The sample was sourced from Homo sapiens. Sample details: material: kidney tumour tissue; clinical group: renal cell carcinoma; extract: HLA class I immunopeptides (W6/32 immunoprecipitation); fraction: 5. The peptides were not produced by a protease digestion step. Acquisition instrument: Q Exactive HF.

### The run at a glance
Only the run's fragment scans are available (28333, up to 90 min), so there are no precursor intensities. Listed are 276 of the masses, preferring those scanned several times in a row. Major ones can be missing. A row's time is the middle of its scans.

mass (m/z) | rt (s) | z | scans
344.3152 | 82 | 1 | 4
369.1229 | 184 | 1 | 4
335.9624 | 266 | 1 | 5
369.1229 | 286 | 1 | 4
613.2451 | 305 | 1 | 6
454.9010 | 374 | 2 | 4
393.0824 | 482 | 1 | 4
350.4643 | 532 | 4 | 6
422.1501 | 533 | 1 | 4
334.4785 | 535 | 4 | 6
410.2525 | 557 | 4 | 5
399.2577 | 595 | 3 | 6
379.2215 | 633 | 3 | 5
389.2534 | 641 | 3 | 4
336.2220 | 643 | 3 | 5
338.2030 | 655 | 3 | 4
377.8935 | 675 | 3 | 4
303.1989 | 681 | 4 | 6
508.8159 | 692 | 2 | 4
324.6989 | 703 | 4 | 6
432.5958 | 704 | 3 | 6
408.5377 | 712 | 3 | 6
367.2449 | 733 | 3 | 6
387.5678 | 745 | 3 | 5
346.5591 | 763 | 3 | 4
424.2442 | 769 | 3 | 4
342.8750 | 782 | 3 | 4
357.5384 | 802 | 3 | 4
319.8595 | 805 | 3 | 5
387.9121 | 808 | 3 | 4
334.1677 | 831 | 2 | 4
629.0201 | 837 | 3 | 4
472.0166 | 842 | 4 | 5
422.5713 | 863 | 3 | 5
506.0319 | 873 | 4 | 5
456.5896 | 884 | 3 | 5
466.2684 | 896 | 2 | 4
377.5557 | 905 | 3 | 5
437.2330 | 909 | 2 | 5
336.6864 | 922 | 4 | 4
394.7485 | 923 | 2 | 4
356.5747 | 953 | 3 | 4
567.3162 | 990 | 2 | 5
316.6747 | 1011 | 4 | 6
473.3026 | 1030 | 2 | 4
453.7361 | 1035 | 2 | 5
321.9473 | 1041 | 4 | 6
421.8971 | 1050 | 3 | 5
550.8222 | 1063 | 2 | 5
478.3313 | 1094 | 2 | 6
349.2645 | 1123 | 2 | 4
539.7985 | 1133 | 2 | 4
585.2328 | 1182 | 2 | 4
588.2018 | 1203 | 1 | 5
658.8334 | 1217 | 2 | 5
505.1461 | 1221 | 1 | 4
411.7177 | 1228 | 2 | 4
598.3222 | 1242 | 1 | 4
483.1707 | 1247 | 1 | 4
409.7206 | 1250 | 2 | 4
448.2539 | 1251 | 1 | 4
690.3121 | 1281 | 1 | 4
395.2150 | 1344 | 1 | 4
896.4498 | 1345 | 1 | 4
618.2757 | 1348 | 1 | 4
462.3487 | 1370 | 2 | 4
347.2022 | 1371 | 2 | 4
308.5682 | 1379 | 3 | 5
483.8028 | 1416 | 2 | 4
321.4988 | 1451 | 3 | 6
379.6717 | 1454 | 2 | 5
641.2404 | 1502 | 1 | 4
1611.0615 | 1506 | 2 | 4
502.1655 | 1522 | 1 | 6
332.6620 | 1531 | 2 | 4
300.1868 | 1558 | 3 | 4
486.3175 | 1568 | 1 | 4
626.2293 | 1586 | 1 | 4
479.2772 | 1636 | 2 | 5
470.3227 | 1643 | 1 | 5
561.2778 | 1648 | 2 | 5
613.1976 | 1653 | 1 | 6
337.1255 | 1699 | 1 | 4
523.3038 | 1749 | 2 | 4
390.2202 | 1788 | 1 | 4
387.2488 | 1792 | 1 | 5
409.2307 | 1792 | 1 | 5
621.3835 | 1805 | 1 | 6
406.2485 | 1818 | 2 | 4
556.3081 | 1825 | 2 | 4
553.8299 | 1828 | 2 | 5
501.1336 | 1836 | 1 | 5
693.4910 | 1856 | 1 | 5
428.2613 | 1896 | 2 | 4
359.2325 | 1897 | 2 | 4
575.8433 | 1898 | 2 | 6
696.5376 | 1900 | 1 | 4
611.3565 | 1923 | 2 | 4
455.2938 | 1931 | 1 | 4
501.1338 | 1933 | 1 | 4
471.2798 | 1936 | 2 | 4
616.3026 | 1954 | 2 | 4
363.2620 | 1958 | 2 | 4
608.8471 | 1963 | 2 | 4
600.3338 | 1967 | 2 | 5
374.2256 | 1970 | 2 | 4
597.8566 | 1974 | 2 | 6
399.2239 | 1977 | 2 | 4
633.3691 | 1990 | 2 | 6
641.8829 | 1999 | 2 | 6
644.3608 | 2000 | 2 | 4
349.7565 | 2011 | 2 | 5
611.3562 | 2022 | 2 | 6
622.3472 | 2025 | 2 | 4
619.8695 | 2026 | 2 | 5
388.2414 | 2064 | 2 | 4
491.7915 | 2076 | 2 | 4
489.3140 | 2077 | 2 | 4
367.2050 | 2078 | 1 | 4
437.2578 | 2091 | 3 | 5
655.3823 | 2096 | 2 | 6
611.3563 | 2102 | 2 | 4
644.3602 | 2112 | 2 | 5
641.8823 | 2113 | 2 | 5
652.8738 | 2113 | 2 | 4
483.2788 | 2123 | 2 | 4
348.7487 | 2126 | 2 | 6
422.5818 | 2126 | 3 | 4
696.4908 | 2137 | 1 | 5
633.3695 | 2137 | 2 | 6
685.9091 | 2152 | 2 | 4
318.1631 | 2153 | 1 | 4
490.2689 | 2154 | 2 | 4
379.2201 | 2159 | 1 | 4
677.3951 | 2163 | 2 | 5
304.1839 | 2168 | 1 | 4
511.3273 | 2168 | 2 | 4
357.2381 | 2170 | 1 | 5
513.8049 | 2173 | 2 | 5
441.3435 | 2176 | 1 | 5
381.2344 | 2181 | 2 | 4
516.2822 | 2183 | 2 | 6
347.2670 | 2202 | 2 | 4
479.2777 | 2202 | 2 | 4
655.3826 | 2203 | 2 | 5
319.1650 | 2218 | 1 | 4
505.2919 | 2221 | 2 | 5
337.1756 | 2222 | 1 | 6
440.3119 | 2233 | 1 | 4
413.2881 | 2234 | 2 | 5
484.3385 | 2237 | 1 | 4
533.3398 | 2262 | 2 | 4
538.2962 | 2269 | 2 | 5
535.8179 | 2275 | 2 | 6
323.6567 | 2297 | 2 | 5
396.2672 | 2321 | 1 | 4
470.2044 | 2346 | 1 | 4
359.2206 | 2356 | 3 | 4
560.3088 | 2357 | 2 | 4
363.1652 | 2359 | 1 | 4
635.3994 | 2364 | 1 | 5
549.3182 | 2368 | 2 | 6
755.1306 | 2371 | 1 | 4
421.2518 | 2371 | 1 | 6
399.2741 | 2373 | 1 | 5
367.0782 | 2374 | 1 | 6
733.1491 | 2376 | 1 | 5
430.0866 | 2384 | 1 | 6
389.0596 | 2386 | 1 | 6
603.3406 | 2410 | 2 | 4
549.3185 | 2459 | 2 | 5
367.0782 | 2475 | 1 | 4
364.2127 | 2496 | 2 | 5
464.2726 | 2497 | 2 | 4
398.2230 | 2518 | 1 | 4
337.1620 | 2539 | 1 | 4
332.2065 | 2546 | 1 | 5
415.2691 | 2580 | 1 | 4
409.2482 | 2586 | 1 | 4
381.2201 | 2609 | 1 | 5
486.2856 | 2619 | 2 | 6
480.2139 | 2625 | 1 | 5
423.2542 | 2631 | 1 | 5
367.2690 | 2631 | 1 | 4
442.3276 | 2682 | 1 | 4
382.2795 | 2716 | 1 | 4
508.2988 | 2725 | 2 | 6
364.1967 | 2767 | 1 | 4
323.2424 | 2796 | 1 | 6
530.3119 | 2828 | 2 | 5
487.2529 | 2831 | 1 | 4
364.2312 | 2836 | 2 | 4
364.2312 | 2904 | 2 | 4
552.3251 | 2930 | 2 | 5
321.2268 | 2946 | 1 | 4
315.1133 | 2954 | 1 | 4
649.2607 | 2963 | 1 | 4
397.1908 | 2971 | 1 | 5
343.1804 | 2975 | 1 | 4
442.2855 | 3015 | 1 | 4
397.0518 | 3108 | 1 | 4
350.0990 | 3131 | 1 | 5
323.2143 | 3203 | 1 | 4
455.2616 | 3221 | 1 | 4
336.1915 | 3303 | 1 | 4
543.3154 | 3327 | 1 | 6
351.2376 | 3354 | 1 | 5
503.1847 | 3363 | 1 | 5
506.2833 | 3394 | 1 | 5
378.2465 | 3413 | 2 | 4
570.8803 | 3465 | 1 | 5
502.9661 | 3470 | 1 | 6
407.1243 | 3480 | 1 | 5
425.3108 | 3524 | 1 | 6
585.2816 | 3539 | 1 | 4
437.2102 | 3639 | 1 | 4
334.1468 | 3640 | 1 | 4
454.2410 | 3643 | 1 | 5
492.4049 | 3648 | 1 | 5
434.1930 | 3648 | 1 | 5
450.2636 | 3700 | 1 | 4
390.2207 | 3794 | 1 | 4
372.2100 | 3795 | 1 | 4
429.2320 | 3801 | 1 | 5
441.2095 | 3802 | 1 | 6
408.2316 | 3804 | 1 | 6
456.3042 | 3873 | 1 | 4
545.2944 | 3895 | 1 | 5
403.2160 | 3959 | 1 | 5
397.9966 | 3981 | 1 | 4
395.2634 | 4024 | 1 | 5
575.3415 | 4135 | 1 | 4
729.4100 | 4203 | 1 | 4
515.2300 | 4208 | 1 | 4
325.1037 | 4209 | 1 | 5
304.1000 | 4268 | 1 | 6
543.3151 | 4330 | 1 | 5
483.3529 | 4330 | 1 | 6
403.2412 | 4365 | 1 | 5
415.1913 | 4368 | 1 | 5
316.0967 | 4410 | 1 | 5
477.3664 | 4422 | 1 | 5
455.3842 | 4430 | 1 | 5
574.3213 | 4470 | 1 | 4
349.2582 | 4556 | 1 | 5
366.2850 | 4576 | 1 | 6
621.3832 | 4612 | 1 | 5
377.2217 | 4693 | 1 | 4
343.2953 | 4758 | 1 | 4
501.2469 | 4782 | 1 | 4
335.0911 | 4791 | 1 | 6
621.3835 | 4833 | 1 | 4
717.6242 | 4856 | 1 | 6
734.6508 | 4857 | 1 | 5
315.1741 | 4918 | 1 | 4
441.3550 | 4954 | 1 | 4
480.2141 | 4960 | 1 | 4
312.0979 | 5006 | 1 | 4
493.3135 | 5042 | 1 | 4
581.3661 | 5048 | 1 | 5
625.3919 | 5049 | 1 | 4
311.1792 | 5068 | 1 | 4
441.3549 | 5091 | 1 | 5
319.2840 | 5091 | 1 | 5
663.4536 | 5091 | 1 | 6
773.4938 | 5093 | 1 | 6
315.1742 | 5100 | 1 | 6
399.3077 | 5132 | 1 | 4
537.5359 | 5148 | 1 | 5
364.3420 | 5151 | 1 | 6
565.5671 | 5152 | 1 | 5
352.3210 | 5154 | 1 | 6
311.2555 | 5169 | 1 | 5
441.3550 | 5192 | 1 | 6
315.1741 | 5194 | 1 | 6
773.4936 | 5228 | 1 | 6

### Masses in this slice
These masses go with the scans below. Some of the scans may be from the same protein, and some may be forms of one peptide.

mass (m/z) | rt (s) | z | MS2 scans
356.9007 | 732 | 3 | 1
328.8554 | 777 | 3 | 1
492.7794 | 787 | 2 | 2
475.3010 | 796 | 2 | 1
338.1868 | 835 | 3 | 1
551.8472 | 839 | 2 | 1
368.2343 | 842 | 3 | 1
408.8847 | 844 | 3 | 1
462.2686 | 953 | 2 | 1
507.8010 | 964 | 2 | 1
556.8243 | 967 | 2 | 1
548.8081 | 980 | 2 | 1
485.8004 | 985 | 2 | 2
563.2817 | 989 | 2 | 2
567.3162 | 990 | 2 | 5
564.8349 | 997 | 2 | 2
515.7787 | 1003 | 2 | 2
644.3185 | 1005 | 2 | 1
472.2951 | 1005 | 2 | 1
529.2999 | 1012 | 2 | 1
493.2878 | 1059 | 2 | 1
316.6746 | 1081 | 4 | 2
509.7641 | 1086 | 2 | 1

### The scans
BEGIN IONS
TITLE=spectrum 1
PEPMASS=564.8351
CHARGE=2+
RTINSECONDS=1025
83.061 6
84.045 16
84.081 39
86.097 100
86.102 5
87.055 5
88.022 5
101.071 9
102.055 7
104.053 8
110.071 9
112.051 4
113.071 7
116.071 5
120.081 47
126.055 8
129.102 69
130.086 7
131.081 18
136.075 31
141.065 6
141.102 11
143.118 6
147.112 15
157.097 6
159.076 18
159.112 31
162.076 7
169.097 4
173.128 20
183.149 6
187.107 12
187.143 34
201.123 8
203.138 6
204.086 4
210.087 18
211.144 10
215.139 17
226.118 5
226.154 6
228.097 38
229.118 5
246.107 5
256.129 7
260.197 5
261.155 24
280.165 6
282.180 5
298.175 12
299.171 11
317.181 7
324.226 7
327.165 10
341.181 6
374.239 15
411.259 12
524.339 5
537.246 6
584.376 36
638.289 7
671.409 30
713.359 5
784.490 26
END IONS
Best candidate: ASSVLSPLLNK (prob. 0.99)
Peaks accounted for: 84.081 immonium K-NH3, 86.097 immonium L/I, 87.055 immonium N, 129.102 y1-H2O, 130.086 y1-NH3, 131.081 a2, 141.065 b2-H2O, 147.112 y1, 159.076 b2, 228.097 b3-H2O, 246.107 b3, 261.155 y2, 280.165 int LSP-H2O, 298.175 int LSP, 324.226 int PLL, 327.165 b4-H2O, 374.239 y3, 411.259 int LSPL, 584.376 y5, 671.409 y6, 784.490 y7

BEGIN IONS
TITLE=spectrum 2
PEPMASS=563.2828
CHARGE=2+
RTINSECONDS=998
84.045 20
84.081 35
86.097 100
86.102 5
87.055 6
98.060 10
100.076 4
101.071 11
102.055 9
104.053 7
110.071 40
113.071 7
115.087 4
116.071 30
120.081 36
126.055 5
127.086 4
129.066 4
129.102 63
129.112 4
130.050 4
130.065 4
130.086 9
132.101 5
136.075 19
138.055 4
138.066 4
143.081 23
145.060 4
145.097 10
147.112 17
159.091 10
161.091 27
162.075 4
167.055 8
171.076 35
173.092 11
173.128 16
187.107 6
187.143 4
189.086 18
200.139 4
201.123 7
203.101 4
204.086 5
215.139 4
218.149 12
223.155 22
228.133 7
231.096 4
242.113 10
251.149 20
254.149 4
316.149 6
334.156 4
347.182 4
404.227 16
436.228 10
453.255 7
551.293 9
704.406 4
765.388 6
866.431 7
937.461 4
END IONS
Best candidate: STATDVFWAK (prob. 0.99)
Peaks accounted for: 84.081 immonium K-NH3, 120.081 immonium F, 129.102 y1-H2O, 130.086 y1-NH3, 147.112 y1, 159.091 immonium W, 161.091 a2, 171.076 b2-H2O, 189.086 b2, 200.139 y2-H2O, 201.123 y2-NH3, 218.149 y2, 242.113 b3-H2O, 316.149 int TDV, 404.227 y3, 551.293 y4, 765.388 y6, 866.431 y7, 937.461 y8

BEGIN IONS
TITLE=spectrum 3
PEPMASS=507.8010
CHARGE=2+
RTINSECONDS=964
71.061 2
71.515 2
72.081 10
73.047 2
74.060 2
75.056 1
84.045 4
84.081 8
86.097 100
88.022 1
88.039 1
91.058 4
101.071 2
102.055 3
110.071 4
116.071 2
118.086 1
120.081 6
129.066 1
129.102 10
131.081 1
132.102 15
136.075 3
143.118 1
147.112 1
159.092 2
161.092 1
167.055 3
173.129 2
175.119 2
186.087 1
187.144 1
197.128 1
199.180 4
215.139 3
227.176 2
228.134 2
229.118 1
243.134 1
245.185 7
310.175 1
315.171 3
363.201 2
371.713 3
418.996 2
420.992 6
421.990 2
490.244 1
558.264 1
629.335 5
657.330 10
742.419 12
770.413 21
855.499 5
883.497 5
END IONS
Best candidate: GQERSVILI (prob. 0.90); else NASRDIIIL (prob. 0.05)
Fragments explained for the leading candidate: 72.081 immonium V, 84.045 immonium E-H2O, 86.097 immonium L/I, 101.071 immonium Q, 102.055 immonium E, 132.102 y1, 186.087 b2, 227.176 y2-H2O, 245.185 y2, 558.264 b5, 629.335 a6, 657.330 b6, 742.419 a7, 770.413 b7, 855.499 a8, 883.497 b8

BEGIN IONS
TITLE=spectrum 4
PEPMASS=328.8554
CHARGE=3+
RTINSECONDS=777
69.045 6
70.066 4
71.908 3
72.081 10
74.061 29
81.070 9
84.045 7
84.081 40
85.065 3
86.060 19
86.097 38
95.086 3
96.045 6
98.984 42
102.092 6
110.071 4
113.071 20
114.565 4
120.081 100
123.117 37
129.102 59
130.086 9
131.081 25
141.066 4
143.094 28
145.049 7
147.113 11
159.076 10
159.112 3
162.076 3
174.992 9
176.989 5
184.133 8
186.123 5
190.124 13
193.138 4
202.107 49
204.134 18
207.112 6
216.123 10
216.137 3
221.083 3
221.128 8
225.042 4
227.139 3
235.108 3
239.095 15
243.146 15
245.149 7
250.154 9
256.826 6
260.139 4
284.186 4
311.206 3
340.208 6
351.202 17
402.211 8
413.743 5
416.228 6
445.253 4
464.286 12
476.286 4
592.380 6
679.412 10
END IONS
Best candidate: GTFSKLFGK (prob. 0.99)
Peaks accounted for: 74.061 y1^2+, 84.081 immonium K-NH3, 86.097 immonium L/I, 120.081 immonium F, 129.102 y1-H2O, 130.086 y1-NH3, 131.081 a2, 141.066 b2-H2O, 147.113 y1, 159.076 b2, 186.123 y2-H2O, 204.134 y2, 340.208 y6^2+, 351.202 y3, 413.743 y7^2+, 464.286 y4, 476.286 int FSKL, 592.380 y5, 679.412 y6

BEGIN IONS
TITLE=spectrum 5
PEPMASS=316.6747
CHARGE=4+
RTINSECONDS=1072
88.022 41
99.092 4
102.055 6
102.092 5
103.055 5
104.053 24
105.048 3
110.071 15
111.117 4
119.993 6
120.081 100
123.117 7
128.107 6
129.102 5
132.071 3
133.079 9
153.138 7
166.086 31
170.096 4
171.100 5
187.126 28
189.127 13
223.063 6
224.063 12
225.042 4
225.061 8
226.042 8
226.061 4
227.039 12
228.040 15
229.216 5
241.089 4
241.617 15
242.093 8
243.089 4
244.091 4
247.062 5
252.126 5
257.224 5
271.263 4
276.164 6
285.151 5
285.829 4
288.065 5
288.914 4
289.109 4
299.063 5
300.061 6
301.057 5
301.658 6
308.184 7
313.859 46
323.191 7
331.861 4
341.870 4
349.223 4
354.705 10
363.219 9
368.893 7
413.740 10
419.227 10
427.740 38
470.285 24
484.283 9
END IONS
Best candidate: KRFRHELMF (prob. 0.95)
Peaks accounted for: 102.055 immonium E, 104.053 immonium M, 110.071 immonium H, 120.081 immonium F, 166.086 y1, 323.191 b7^3+, 354.705 b5-NH3^2+, 363.219 b5^2+, 419.227 b6-NH3^2+, 427.740 b6^2+, 484.283 b7^2+

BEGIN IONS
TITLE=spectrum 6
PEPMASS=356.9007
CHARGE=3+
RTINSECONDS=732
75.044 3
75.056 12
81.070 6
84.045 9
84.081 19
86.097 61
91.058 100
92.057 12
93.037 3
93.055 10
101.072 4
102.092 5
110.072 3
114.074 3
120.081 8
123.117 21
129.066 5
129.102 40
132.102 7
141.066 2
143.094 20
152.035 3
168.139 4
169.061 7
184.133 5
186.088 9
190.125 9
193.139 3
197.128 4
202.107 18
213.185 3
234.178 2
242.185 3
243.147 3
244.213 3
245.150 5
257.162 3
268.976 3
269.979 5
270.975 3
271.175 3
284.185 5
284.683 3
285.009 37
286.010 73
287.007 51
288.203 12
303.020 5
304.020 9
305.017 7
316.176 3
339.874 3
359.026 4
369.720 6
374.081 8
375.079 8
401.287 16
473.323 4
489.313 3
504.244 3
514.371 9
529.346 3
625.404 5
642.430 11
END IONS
Best candidate: GQIKQIIRI (prob. 0.95)
Peaks accounted for: 84.045 immonium Q-NH3, 84.081 immonium K-NH3, 86.097 immonium L/I, 101.072 immonium Q, 132.102 y1, 169.061 b2-NH3, 186.088 b2, 271.175 a3, 288.203 y2, 401.287 y3, 514.371 y4, 625.404 y5-NH3, 642.430 y5

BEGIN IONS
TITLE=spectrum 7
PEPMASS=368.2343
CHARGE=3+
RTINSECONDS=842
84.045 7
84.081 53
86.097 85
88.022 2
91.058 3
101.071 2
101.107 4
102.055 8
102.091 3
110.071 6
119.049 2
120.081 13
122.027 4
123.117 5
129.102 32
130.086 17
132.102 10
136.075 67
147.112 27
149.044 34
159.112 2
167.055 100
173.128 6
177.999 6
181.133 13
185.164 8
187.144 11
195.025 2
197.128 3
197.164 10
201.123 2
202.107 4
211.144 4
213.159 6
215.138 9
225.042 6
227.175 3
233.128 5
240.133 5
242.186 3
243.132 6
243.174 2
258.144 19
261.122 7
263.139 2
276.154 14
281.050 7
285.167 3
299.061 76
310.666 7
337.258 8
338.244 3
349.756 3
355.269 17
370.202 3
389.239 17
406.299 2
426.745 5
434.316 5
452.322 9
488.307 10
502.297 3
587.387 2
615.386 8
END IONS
Best candidate: KLLPYVLEK (prob. 0.99)
Peaks accounted for: 84.045 immonium E-H2O, 84.081 immonium K-NH3, 86.097 immonium L/I, 101.107 a1, 102.055 immonium E, 129.102 y1-H2O, 130.086 y1-NH3, 136.075 immonium Y, 147.112 y1, 242.186 b2, 258.144 y2-H2O, 276.154 y2, 337.258 b3-H2O, 338.244 b3-NH3, 355.269 b3, 389.239 y3, 434.316 b4-H2O, 452.322 b4, 488.307 y4, 587.387 a5, 615.386 b5

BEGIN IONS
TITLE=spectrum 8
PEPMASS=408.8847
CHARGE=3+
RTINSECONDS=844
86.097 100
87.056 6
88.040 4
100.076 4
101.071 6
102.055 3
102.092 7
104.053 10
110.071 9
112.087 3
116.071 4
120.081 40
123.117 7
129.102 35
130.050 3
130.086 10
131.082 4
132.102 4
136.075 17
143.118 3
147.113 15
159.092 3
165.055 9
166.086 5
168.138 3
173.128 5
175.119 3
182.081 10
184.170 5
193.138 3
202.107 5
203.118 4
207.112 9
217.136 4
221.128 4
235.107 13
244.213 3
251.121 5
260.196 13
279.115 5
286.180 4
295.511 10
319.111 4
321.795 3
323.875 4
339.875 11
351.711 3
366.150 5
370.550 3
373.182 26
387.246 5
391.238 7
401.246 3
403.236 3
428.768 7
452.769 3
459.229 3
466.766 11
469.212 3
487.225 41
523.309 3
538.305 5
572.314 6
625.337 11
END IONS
Best candidate: RTDNISFMLK (prob. 0.99)
Peaks accounted for: 86.097 immonium L/I, 87.056 immonium N, 88.040 immonium D, 104.053 immonium M, 112.087 immonium R-NH3, 120.081 immonium F, 129.102 y1-H2O, 130.086 y1-NH3, 147.113 y1, 207.112 int SF-CO, 235.107 int SF, 251.121 int FM-CO, 260.196 y2, 279.115 int FM, 366.150 int SFM, 373.182 b3, 391.238 y3, 459.229 a4, 469.212 b4-H2O, 487.225 b4, 538.305 y4, 625.337 y5

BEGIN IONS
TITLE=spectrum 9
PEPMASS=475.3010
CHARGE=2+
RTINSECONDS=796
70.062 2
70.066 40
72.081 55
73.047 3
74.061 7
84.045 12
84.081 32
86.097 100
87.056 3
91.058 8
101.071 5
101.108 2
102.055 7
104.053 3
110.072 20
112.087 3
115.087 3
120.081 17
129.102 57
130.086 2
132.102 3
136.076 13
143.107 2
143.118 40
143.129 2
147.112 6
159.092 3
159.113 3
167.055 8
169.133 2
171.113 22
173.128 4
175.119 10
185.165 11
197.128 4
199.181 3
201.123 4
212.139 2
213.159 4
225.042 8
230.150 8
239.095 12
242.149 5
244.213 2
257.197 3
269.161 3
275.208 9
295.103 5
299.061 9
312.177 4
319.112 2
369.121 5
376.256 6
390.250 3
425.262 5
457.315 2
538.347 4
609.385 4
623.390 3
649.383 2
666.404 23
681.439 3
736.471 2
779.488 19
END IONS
Best candidate: GLLGARLLH (prob. 0.65); else AVLQRLIH (prob. 0.30)
Fragments explained for the leading candidate: 86.097 immonium L/I, 110.072 immonium H, 112.087 immonium R-NH3, 143.118 a2, 171.113 b2, 242.149 int LGA, 269.161 y2, 390.250 y7^2+, 538.347 y4, 609.385 y5, 649.383 y6-NH3, 666.404 y6, 681.439 b7, 779.488 y7

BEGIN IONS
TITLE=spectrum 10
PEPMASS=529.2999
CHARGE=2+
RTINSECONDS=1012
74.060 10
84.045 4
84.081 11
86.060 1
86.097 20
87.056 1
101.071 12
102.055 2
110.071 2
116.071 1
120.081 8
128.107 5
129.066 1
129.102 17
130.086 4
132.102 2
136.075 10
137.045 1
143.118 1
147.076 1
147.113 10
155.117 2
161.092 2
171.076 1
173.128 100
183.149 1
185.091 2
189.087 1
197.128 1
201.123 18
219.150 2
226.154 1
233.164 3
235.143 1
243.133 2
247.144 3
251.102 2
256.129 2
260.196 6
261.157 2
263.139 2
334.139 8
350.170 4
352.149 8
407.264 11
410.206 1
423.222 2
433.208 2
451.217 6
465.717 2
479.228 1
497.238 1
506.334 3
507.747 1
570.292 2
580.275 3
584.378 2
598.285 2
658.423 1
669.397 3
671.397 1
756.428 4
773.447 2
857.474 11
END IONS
Best candidate: TVTSYVFLK (prob. 0.99)
Peaks accounted for: 74.060 a1, 84.081 immonium K-NH3, 86.097 immonium L/I, 120.081 immonium F, 129.102 y1-H2O, 130.086 y1-NH3, 136.075 immonium Y, 147.113 y1, 161.092 int TS-CO, 171.076 int TS-H2O, 173.128 a2, 189.087 int TS, 201.123 b2, 219.150 int VF-CO, 233.164 int FL-CO, 235.143 int YV-CO, 247.144 int VF, 251.102 int SY, 260.196 y2, 261.157 int FL, 263.139 int YV, 334.139 int TSY-H2O, 350.170 int SYV, 352.149 int TSY, 407.264 y3, 410.206 int YVF, 451.217 int VTSY, 497.238 int SYVF, 506.334 y4, 669.397 y5, 756.428 y6, 857.474 y7

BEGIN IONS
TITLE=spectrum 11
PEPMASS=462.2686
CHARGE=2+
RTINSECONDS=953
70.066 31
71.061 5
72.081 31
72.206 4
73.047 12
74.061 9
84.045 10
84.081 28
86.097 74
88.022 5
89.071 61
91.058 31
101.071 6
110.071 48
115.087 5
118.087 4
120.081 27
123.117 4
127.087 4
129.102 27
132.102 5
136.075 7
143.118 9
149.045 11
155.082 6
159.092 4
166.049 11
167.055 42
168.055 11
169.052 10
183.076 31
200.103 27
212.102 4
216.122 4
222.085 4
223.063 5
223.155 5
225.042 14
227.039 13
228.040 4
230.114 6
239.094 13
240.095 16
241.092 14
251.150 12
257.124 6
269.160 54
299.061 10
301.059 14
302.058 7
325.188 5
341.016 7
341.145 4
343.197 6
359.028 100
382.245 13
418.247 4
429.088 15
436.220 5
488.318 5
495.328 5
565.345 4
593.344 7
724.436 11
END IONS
Best candidate: AQGATLLHI (prob. 0.99)
Peaks accounted for: 74.061 immonium T, 84.045 immonium Q-NH3, 86.097 immonium L/I, 101.071 immonium Q, 110.071 immonium H, 132.102 y1, 183.076 b2-NH3, 200.103 b2, 212.102 int GAT-H2O, 230.114 int GAT, 240.095 b3-NH3, 251.150 y2-H2O, 257.124 b3, 269.160 y2, 343.197 int GATL, 382.245 y3, 495.328 y4, 724.436 y7

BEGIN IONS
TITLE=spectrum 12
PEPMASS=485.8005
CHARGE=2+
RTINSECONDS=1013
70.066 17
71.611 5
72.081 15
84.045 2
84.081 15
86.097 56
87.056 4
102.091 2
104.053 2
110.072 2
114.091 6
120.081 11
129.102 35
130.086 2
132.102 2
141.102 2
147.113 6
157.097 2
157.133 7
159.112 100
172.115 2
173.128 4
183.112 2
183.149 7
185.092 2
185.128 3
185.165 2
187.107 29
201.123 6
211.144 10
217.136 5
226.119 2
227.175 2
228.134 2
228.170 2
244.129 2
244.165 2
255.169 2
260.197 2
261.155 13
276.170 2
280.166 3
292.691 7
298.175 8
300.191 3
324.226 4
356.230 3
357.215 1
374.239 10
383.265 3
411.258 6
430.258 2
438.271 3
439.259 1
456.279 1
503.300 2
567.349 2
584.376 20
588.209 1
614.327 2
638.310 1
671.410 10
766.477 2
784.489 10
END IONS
Against scan 1, the neutral mass is about 158.07 Da lighter. Shared peaks include that scan's y1, y2, y3, y5, y6 and y7.
Best candidate: SVLSPLLNK (prob. 0.99)
Peaks accounted for: 70.066 immonium P, 72.081 immonium V, 84.081 immonium K-NH3, 86.097 immonium L/I, 87.056 immonium N, 129.102 y1-H2O, 130.086 y1-NH3, 147.113 y1, 157.097 int SP-CO, 159.112 a2, 173.128 int LS-CO, 183.112 int LS-H2O, 183.149 int PL-CO, 185.092 int SP, 187.107 b2, 201.123 int LS, 211.144 int PL, 227.175 int LL, 228.134 int LN, 244.129 y2-NH3, 244.165 y4^2+, 261.155 y2, 280.166 int LSP-H2O, 292.691 y5^2+, 298.175 int LSP, 300.191 b3, 324.226 int PLL, 356.230 y3-H2O, 357.215 y3-NH3, 374.239 y3, 411.258 int LSPL, 438.271 int PLLN, 567.349 y5-NH3, 584.376 y5, 671.410 y6, 766.477 y7-H2O, 784.489 y7

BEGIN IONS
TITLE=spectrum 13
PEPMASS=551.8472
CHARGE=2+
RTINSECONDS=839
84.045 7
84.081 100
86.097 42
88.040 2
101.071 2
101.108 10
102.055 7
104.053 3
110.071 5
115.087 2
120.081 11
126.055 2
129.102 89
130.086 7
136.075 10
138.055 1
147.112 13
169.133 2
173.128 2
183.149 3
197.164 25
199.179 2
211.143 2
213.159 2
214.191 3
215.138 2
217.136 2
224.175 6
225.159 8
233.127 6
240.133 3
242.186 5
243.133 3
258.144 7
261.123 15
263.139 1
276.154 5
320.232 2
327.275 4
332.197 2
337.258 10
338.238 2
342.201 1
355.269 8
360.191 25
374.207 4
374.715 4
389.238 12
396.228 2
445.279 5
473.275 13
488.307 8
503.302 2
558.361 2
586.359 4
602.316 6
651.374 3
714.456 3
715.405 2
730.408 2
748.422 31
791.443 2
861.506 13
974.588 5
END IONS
Same neutral mass as scan 7, at another charge and at about the same time. The peaks in common include scan 7's b2, b3, y1, y2, y3 and y4.
Best candidate: KLLPYVLEK (prob. 0.99)
Peaks accounted for: 84.045 immonium E-H2O, 84.081 immonium K-NH3, 86.097 immonium L/I, 101.108 a1, 102.055 immonium E, 129.102 y1-H2O, 130.086 y1-NH3, 136.075 immonium Y, 147.112 y1, 214.191 a2, 224.175 b2-H2O, 225.159 b2-NH3, 242.186 b2, 258.144 y2-H2O, 276.154 y2, 327.275 a3, 337.258 b3-H2O, 342.201 int VLE, 355.269 b3, 360.191 int PYV, 374.207 int LPY, 374.715 y6^2+, 389.238 y3, 473.275 int LPYV, 488.307 y4, 602.316 int PYVLE, 651.374 y5, 714.456 b6, 730.408 y6-H2O, 748.422 y6, 861.506 y7, 974.588 y8

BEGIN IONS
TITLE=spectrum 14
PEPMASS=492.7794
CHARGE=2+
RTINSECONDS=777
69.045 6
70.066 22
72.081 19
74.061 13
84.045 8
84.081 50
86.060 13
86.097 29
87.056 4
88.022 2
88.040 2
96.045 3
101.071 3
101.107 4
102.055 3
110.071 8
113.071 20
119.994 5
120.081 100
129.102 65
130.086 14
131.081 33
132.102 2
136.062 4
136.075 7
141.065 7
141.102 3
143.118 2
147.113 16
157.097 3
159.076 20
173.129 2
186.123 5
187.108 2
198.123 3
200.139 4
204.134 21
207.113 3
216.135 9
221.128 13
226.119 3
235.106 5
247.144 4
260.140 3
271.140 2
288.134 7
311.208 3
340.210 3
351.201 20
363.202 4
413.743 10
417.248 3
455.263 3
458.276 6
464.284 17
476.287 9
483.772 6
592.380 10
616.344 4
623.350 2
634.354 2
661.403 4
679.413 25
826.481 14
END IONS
Same neutral mass as scan 4, in a different charge state and at about the same time. Recurring here: scan 4's y1, y2, y3, y4, y5, y6, y6^2+ and y7^2+.
Best candidate: GTFSKLFGK (prob. 0.99)
Peaks accounted for: 74.061 immonium T, 84.081 immonium K-NH3, 86.097 immonium L/I, 101.107 immonium K, 120.081 immonium F, 129.102 y1-H2O, 130.086 y1-NH3, 131.081 a2, 141.065 b2-H2O, 147.113 y1, 159.076 b2, 186.123 y2-H2O, 187.108 y2-NH3, 198.123 int SK-H2O, 204.134 y2, 207.113 int FS-CO, 216.135 int SK, 235.106 int FS, 288.134 b3-H2O, 340.210 y6^2+, 351.201 y3, 363.202 int FSK, 413.743 y7^2+, 455.263 y8-H2O^2+, 464.284 y4, 476.287 int FSKL, 483.772 precursor-H2O^2+, 592.380 y5, 616.344 b6-H2O, 634.354 b6, 661.403 y6-H2O, 679.413 y6, 826.481 y7

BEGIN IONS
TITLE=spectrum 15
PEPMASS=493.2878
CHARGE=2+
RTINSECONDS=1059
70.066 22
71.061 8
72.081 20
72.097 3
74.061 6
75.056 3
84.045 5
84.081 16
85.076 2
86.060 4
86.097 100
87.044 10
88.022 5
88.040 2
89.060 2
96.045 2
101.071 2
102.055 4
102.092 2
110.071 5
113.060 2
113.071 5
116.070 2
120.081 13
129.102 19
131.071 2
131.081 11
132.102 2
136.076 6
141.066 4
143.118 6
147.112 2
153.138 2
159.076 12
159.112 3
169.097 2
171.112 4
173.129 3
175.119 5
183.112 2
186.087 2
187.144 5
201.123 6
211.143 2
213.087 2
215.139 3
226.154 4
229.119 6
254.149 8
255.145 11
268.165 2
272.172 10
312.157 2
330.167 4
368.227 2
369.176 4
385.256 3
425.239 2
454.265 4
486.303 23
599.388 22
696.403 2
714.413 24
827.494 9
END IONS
Best candidate: GTLDLTLPR (prob. 0.99)
Peaks accounted for: 70.066 immonium P, 74.061 immonium T, 86.097 immonium L/I, 88.040 immonium D, 131.081 a2, 141.066 b2-H2O, 159.076 b2, 175.119 y1, 187.144 int TL-CO, 201.123 int LD-CO, 211.143 int LP, 215.139 int TL, 229.119 int LD, 254.149 b3-H2O, 255.145 y2-NH3, 272.172 y2, 312.157 int TLD-H2O, 330.167 int TLD, 368.227 y3-NH3, 369.176 b4-H2O, 385.256 y3, 486.303 y4, 599.388 y5, 827.494 y7

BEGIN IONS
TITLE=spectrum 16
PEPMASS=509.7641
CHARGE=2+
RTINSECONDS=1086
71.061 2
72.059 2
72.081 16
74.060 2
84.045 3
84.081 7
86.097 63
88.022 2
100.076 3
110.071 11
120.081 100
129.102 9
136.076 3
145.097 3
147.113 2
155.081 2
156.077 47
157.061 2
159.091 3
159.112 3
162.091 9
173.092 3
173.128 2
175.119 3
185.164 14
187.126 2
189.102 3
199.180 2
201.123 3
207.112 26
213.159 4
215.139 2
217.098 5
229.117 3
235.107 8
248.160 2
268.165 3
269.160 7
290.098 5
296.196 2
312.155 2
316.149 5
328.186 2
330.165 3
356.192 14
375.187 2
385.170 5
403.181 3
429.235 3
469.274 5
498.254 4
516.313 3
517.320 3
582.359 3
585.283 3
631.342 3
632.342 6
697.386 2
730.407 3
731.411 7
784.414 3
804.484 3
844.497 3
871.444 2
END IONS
Best candidate: FSSDLISIH (prob. 0.99)
Peaks accounted for: 86.097 immonium L/I, 110.071 immonium H, 120.081 immonium F, 156.077 y1, 173.128 int IS-CO, 201.123 int IS, 207.112 a2, 217.098 b2-H2O, 229.117 int DL, 235.107 b2, 269.160 y2, 290.098 int SSD, 316.149 int SDL, 356.192 y3, 403.181 int SSDL, 429.235 int SDLI, 469.274 y4, 582.359 y5, 697.386 y6, 784.414 y7, 871.444 y8

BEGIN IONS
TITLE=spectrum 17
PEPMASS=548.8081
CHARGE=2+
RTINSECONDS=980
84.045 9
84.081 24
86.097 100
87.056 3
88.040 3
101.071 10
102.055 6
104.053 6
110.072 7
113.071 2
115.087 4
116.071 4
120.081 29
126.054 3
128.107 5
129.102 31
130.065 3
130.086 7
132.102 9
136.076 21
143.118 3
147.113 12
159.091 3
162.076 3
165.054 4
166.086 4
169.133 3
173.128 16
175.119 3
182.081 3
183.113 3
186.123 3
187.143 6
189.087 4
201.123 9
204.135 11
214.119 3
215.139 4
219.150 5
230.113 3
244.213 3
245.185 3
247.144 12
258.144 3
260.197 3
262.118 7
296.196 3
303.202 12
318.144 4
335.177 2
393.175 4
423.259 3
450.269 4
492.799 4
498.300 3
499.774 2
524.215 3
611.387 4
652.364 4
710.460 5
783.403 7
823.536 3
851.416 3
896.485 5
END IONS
Best candidate: VTLMTQYIK (prob. 0.99)
Peaks accounted for: 84.045 immonium Q-NH3, 84.081 immonium K-NH3, 86.097 immonium L/I, 101.071 immonium Q, 104.053 immonium M, 129.102 y1-H2O, 130.086 y1-NH3, 136.076 immonium Y, 147.113 y1, 173.128 a2, 183.113 b2-H2O, 187.143 int TL-CO, 201.123 b2, 215.139 int TL, 230.113 int TQ, 260.197 y2, 296.196 b3-H2O, 393.175 int TQY, 423.259 y3, 524.215 int MTQY, 652.364 y5, 783.403 y6, 896.485 y7

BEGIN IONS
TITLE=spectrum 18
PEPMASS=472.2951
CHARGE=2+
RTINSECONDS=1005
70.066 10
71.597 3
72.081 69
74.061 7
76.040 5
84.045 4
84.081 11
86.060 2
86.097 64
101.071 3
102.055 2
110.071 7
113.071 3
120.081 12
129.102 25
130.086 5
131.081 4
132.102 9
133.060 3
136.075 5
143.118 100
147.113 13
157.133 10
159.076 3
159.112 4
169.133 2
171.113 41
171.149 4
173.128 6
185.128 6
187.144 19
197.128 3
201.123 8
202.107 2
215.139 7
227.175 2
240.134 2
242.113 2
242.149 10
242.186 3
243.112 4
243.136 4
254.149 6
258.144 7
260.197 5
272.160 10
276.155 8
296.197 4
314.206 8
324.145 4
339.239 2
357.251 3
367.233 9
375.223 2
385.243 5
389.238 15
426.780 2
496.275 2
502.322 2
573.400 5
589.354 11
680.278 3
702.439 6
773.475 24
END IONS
Best candidate: AVALSILEK (prob. 0.99)
Peaks accounted for: 72.081 immonium V, 84.045 immonium E-H2O, 84.081 immonium K-NH3, 86.097 immonium L/I, 102.055 immonium E, 129.102 y1-H2O, 130.086 y1-NH3, 143.118 a2, 147.113 y1, 157.133 int AL-CO, 171.113 b2, 173.128 int LS-CO, 185.128 int AL, 201.123 int LS, 227.175 int IL, 242.149 b3, 254.149 int ALS-H2O, 258.144 y2-H2O, 272.160 int ALS, 276.155 y2, 296.197 int LSI-H2O, 314.206 int LSI, 385.243 int ALSI, 389.238 y3, 502.322 y4, 589.354 y5, 702.439 y6, 773.475 y7

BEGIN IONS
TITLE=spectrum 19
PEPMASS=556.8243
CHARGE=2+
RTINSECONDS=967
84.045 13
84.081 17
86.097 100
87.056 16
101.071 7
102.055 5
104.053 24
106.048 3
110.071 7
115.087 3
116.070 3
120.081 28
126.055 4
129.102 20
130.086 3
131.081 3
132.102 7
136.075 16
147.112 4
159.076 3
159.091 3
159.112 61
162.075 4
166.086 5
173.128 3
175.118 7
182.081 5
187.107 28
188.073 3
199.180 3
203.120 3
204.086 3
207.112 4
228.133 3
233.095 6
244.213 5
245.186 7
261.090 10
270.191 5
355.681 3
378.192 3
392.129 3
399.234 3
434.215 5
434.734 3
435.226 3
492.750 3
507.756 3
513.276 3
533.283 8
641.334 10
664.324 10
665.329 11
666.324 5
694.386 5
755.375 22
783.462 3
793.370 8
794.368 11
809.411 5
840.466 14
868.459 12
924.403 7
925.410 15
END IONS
Best candidate: RLENQNLLI (prob. 0.99)
Peaks accounted for: 84.045 immonium E-H2O, 86.097 immonium L/I, 87.056 immonium N, 101.071 immonium Q, 102.055 immonium E, 132.102 y1, 245.186 y2, 270.191 b2, 378.192 b6^2+, 399.234 b3, 434.734 b7^2+, 513.276 b4, 641.334 b5, 755.375 b6, 840.466 a7, 868.459 b7

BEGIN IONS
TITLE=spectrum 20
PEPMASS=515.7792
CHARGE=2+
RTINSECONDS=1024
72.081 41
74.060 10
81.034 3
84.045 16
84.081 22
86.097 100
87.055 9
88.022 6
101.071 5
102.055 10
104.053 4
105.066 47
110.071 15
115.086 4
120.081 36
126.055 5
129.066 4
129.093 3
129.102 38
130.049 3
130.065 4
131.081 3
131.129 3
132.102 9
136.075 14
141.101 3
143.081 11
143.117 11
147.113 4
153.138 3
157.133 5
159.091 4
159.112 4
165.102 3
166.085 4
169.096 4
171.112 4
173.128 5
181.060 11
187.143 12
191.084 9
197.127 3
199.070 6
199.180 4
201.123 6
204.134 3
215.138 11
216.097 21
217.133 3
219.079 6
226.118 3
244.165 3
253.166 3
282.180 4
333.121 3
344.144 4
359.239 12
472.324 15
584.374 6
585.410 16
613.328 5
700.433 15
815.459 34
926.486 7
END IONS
Best candidate: SQDDLIRAI (prob. 0.99)
Peaks accounted for: 84.045 immonium Q-NH3, 86.097 immonium L/I, 101.071 immonium Q, 132.102 y1, 199.070 b2-NH3, 216.097 b2, 344.144 int DDL, 359.239 y3, 472.324 y4, 585.410 y5, 700.433 y6, 815.459 y7, 926.486 y8-NH3

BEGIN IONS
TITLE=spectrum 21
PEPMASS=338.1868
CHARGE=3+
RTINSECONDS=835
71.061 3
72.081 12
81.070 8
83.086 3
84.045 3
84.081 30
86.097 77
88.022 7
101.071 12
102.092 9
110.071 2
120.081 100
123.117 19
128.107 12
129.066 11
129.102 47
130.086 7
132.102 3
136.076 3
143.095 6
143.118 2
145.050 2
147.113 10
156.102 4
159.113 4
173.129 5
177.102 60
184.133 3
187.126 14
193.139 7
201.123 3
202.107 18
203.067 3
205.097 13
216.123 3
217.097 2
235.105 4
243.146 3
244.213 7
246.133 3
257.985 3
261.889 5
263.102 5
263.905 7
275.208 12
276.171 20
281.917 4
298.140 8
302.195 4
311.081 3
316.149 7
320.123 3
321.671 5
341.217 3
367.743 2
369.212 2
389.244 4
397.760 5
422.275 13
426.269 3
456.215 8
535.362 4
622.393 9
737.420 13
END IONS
Best candidate: AGFDSIFKK (prob. 0.99)
Peaks accounted for: 84.081 immonium K-NH3, 86.097 immonium L/I, 101.071 a2, 120.081 immonium F, 129.066 b2, 129.102 y1-H2O, 130.086 y1-NH3, 147.113 y1, 275.208 y2, 298.140 int DSI-H2O, 316.149 int DSI, 320.123 int GFD, 369.212 y6^2+, 422.275 y3, 535.362 y4, 622.393 y5, 737.420 y6

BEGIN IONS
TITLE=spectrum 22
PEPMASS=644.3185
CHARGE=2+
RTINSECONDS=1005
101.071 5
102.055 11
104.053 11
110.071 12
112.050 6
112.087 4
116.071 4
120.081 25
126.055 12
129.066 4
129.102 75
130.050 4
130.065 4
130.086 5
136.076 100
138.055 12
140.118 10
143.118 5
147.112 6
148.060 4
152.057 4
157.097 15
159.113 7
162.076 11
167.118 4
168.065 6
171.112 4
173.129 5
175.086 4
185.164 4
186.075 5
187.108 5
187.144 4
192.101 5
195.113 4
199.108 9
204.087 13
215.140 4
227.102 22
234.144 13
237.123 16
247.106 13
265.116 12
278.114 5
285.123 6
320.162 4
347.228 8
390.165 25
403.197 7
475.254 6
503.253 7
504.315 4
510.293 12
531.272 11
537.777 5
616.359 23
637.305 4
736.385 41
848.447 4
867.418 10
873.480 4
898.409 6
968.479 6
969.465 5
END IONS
Best candidate: GVYTMPEYLSK (prob. 0.99)
Peaks accounted for: 102.055 immonium E, 104.053 immonium M, 129.102 a2, 130.086 y1-NH3, 136.076 immonium Y, 147.112 y1, 157.097 b2, 199.108 int PE-CO, 227.102 int PE, 234.144 y2, 237.123 int YT-CO, 247.106 int YT-H2O, 265.116 int YT, 320.162 b3, 347.228 y3, 390.165 int PEY, 403.197 b4-H2O, 503.253 int PEYL, 510.293 y4, 736.385 y6, 867.418 y7, 968.479 y8

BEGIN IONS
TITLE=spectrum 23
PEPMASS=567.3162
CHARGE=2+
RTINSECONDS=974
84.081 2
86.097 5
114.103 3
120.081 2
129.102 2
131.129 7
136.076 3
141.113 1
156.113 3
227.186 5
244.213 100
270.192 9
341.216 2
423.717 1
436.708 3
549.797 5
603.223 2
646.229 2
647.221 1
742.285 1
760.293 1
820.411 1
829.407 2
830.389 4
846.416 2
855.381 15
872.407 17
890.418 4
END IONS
Best candidate: not identified

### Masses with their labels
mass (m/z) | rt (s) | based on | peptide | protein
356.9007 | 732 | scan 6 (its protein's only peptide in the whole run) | GQIKQIIRI | NF1 (rests on one peptide)
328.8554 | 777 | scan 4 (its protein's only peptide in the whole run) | GTFSKLFGK | C6orf132 (rests on one peptide)
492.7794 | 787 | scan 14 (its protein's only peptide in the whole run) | GTFSKLFGK | C6orf132 (rests on one peptide)
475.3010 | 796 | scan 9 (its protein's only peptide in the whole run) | GLLGARLLH (uncertain) | RFNG, if the peptide is right (rests on one peptide)
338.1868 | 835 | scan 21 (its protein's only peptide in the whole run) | AGFDSIFKK | MED12 (rests on one peptide)
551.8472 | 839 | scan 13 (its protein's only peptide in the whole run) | KLLPYVLEK | INHBB (rests on one peptide)
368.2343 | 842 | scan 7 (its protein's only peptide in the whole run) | KLLPYVLEK | INHBB (rests on one peptide)
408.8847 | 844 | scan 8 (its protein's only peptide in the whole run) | RTDNISFMLK | JAK1 (rests on one peptide)
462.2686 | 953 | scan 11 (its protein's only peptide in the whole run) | AQGATLLHI | PPP1R16B (rests on one peptide)
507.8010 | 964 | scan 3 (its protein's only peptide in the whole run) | GQERSVILI | MOV10 (rests on one peptide)
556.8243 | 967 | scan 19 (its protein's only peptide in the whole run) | RLENQNLLI | GCC2 (rests on one peptide)
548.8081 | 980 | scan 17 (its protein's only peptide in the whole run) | VTLMTQYIK | DST (rests on one peptide)
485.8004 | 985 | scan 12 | SVLSPLLNK | EPS8
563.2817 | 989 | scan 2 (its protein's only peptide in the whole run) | STATDVFWAK | F2 (rests on one peptide)
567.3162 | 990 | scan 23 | unlabelled | -
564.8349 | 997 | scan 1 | ASSVLSPLLNK | EPS8
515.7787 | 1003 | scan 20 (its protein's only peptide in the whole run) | SQDDLIRAI | SNF8 (rests on one peptide)
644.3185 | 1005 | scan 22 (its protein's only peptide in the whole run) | GVYTMPEYLSK | SLC5A3 (rests on one peptide)
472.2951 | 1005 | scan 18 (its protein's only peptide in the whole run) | AVALSILEK | DTWD2 (rests on one peptide)
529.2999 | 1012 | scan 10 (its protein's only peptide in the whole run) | TVTSYVFLK | ABCB6 (rests on one peptide)
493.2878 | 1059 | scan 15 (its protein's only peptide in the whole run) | GTLDLTLPR | ARHGEF37 (rests on one peptide)
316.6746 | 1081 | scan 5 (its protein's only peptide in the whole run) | KRFRHELMF | USP33 (rests on one peptide)
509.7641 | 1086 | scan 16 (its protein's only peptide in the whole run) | FSSDLISIH | LY75 (rests on one peptide)

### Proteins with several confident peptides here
- Scans 1 and 12: 2 peptides of Epidermal growth factor receptor kinase substrate 8 (EPS8, Q12929). These scans cover residues 378-388 of its 822 residues.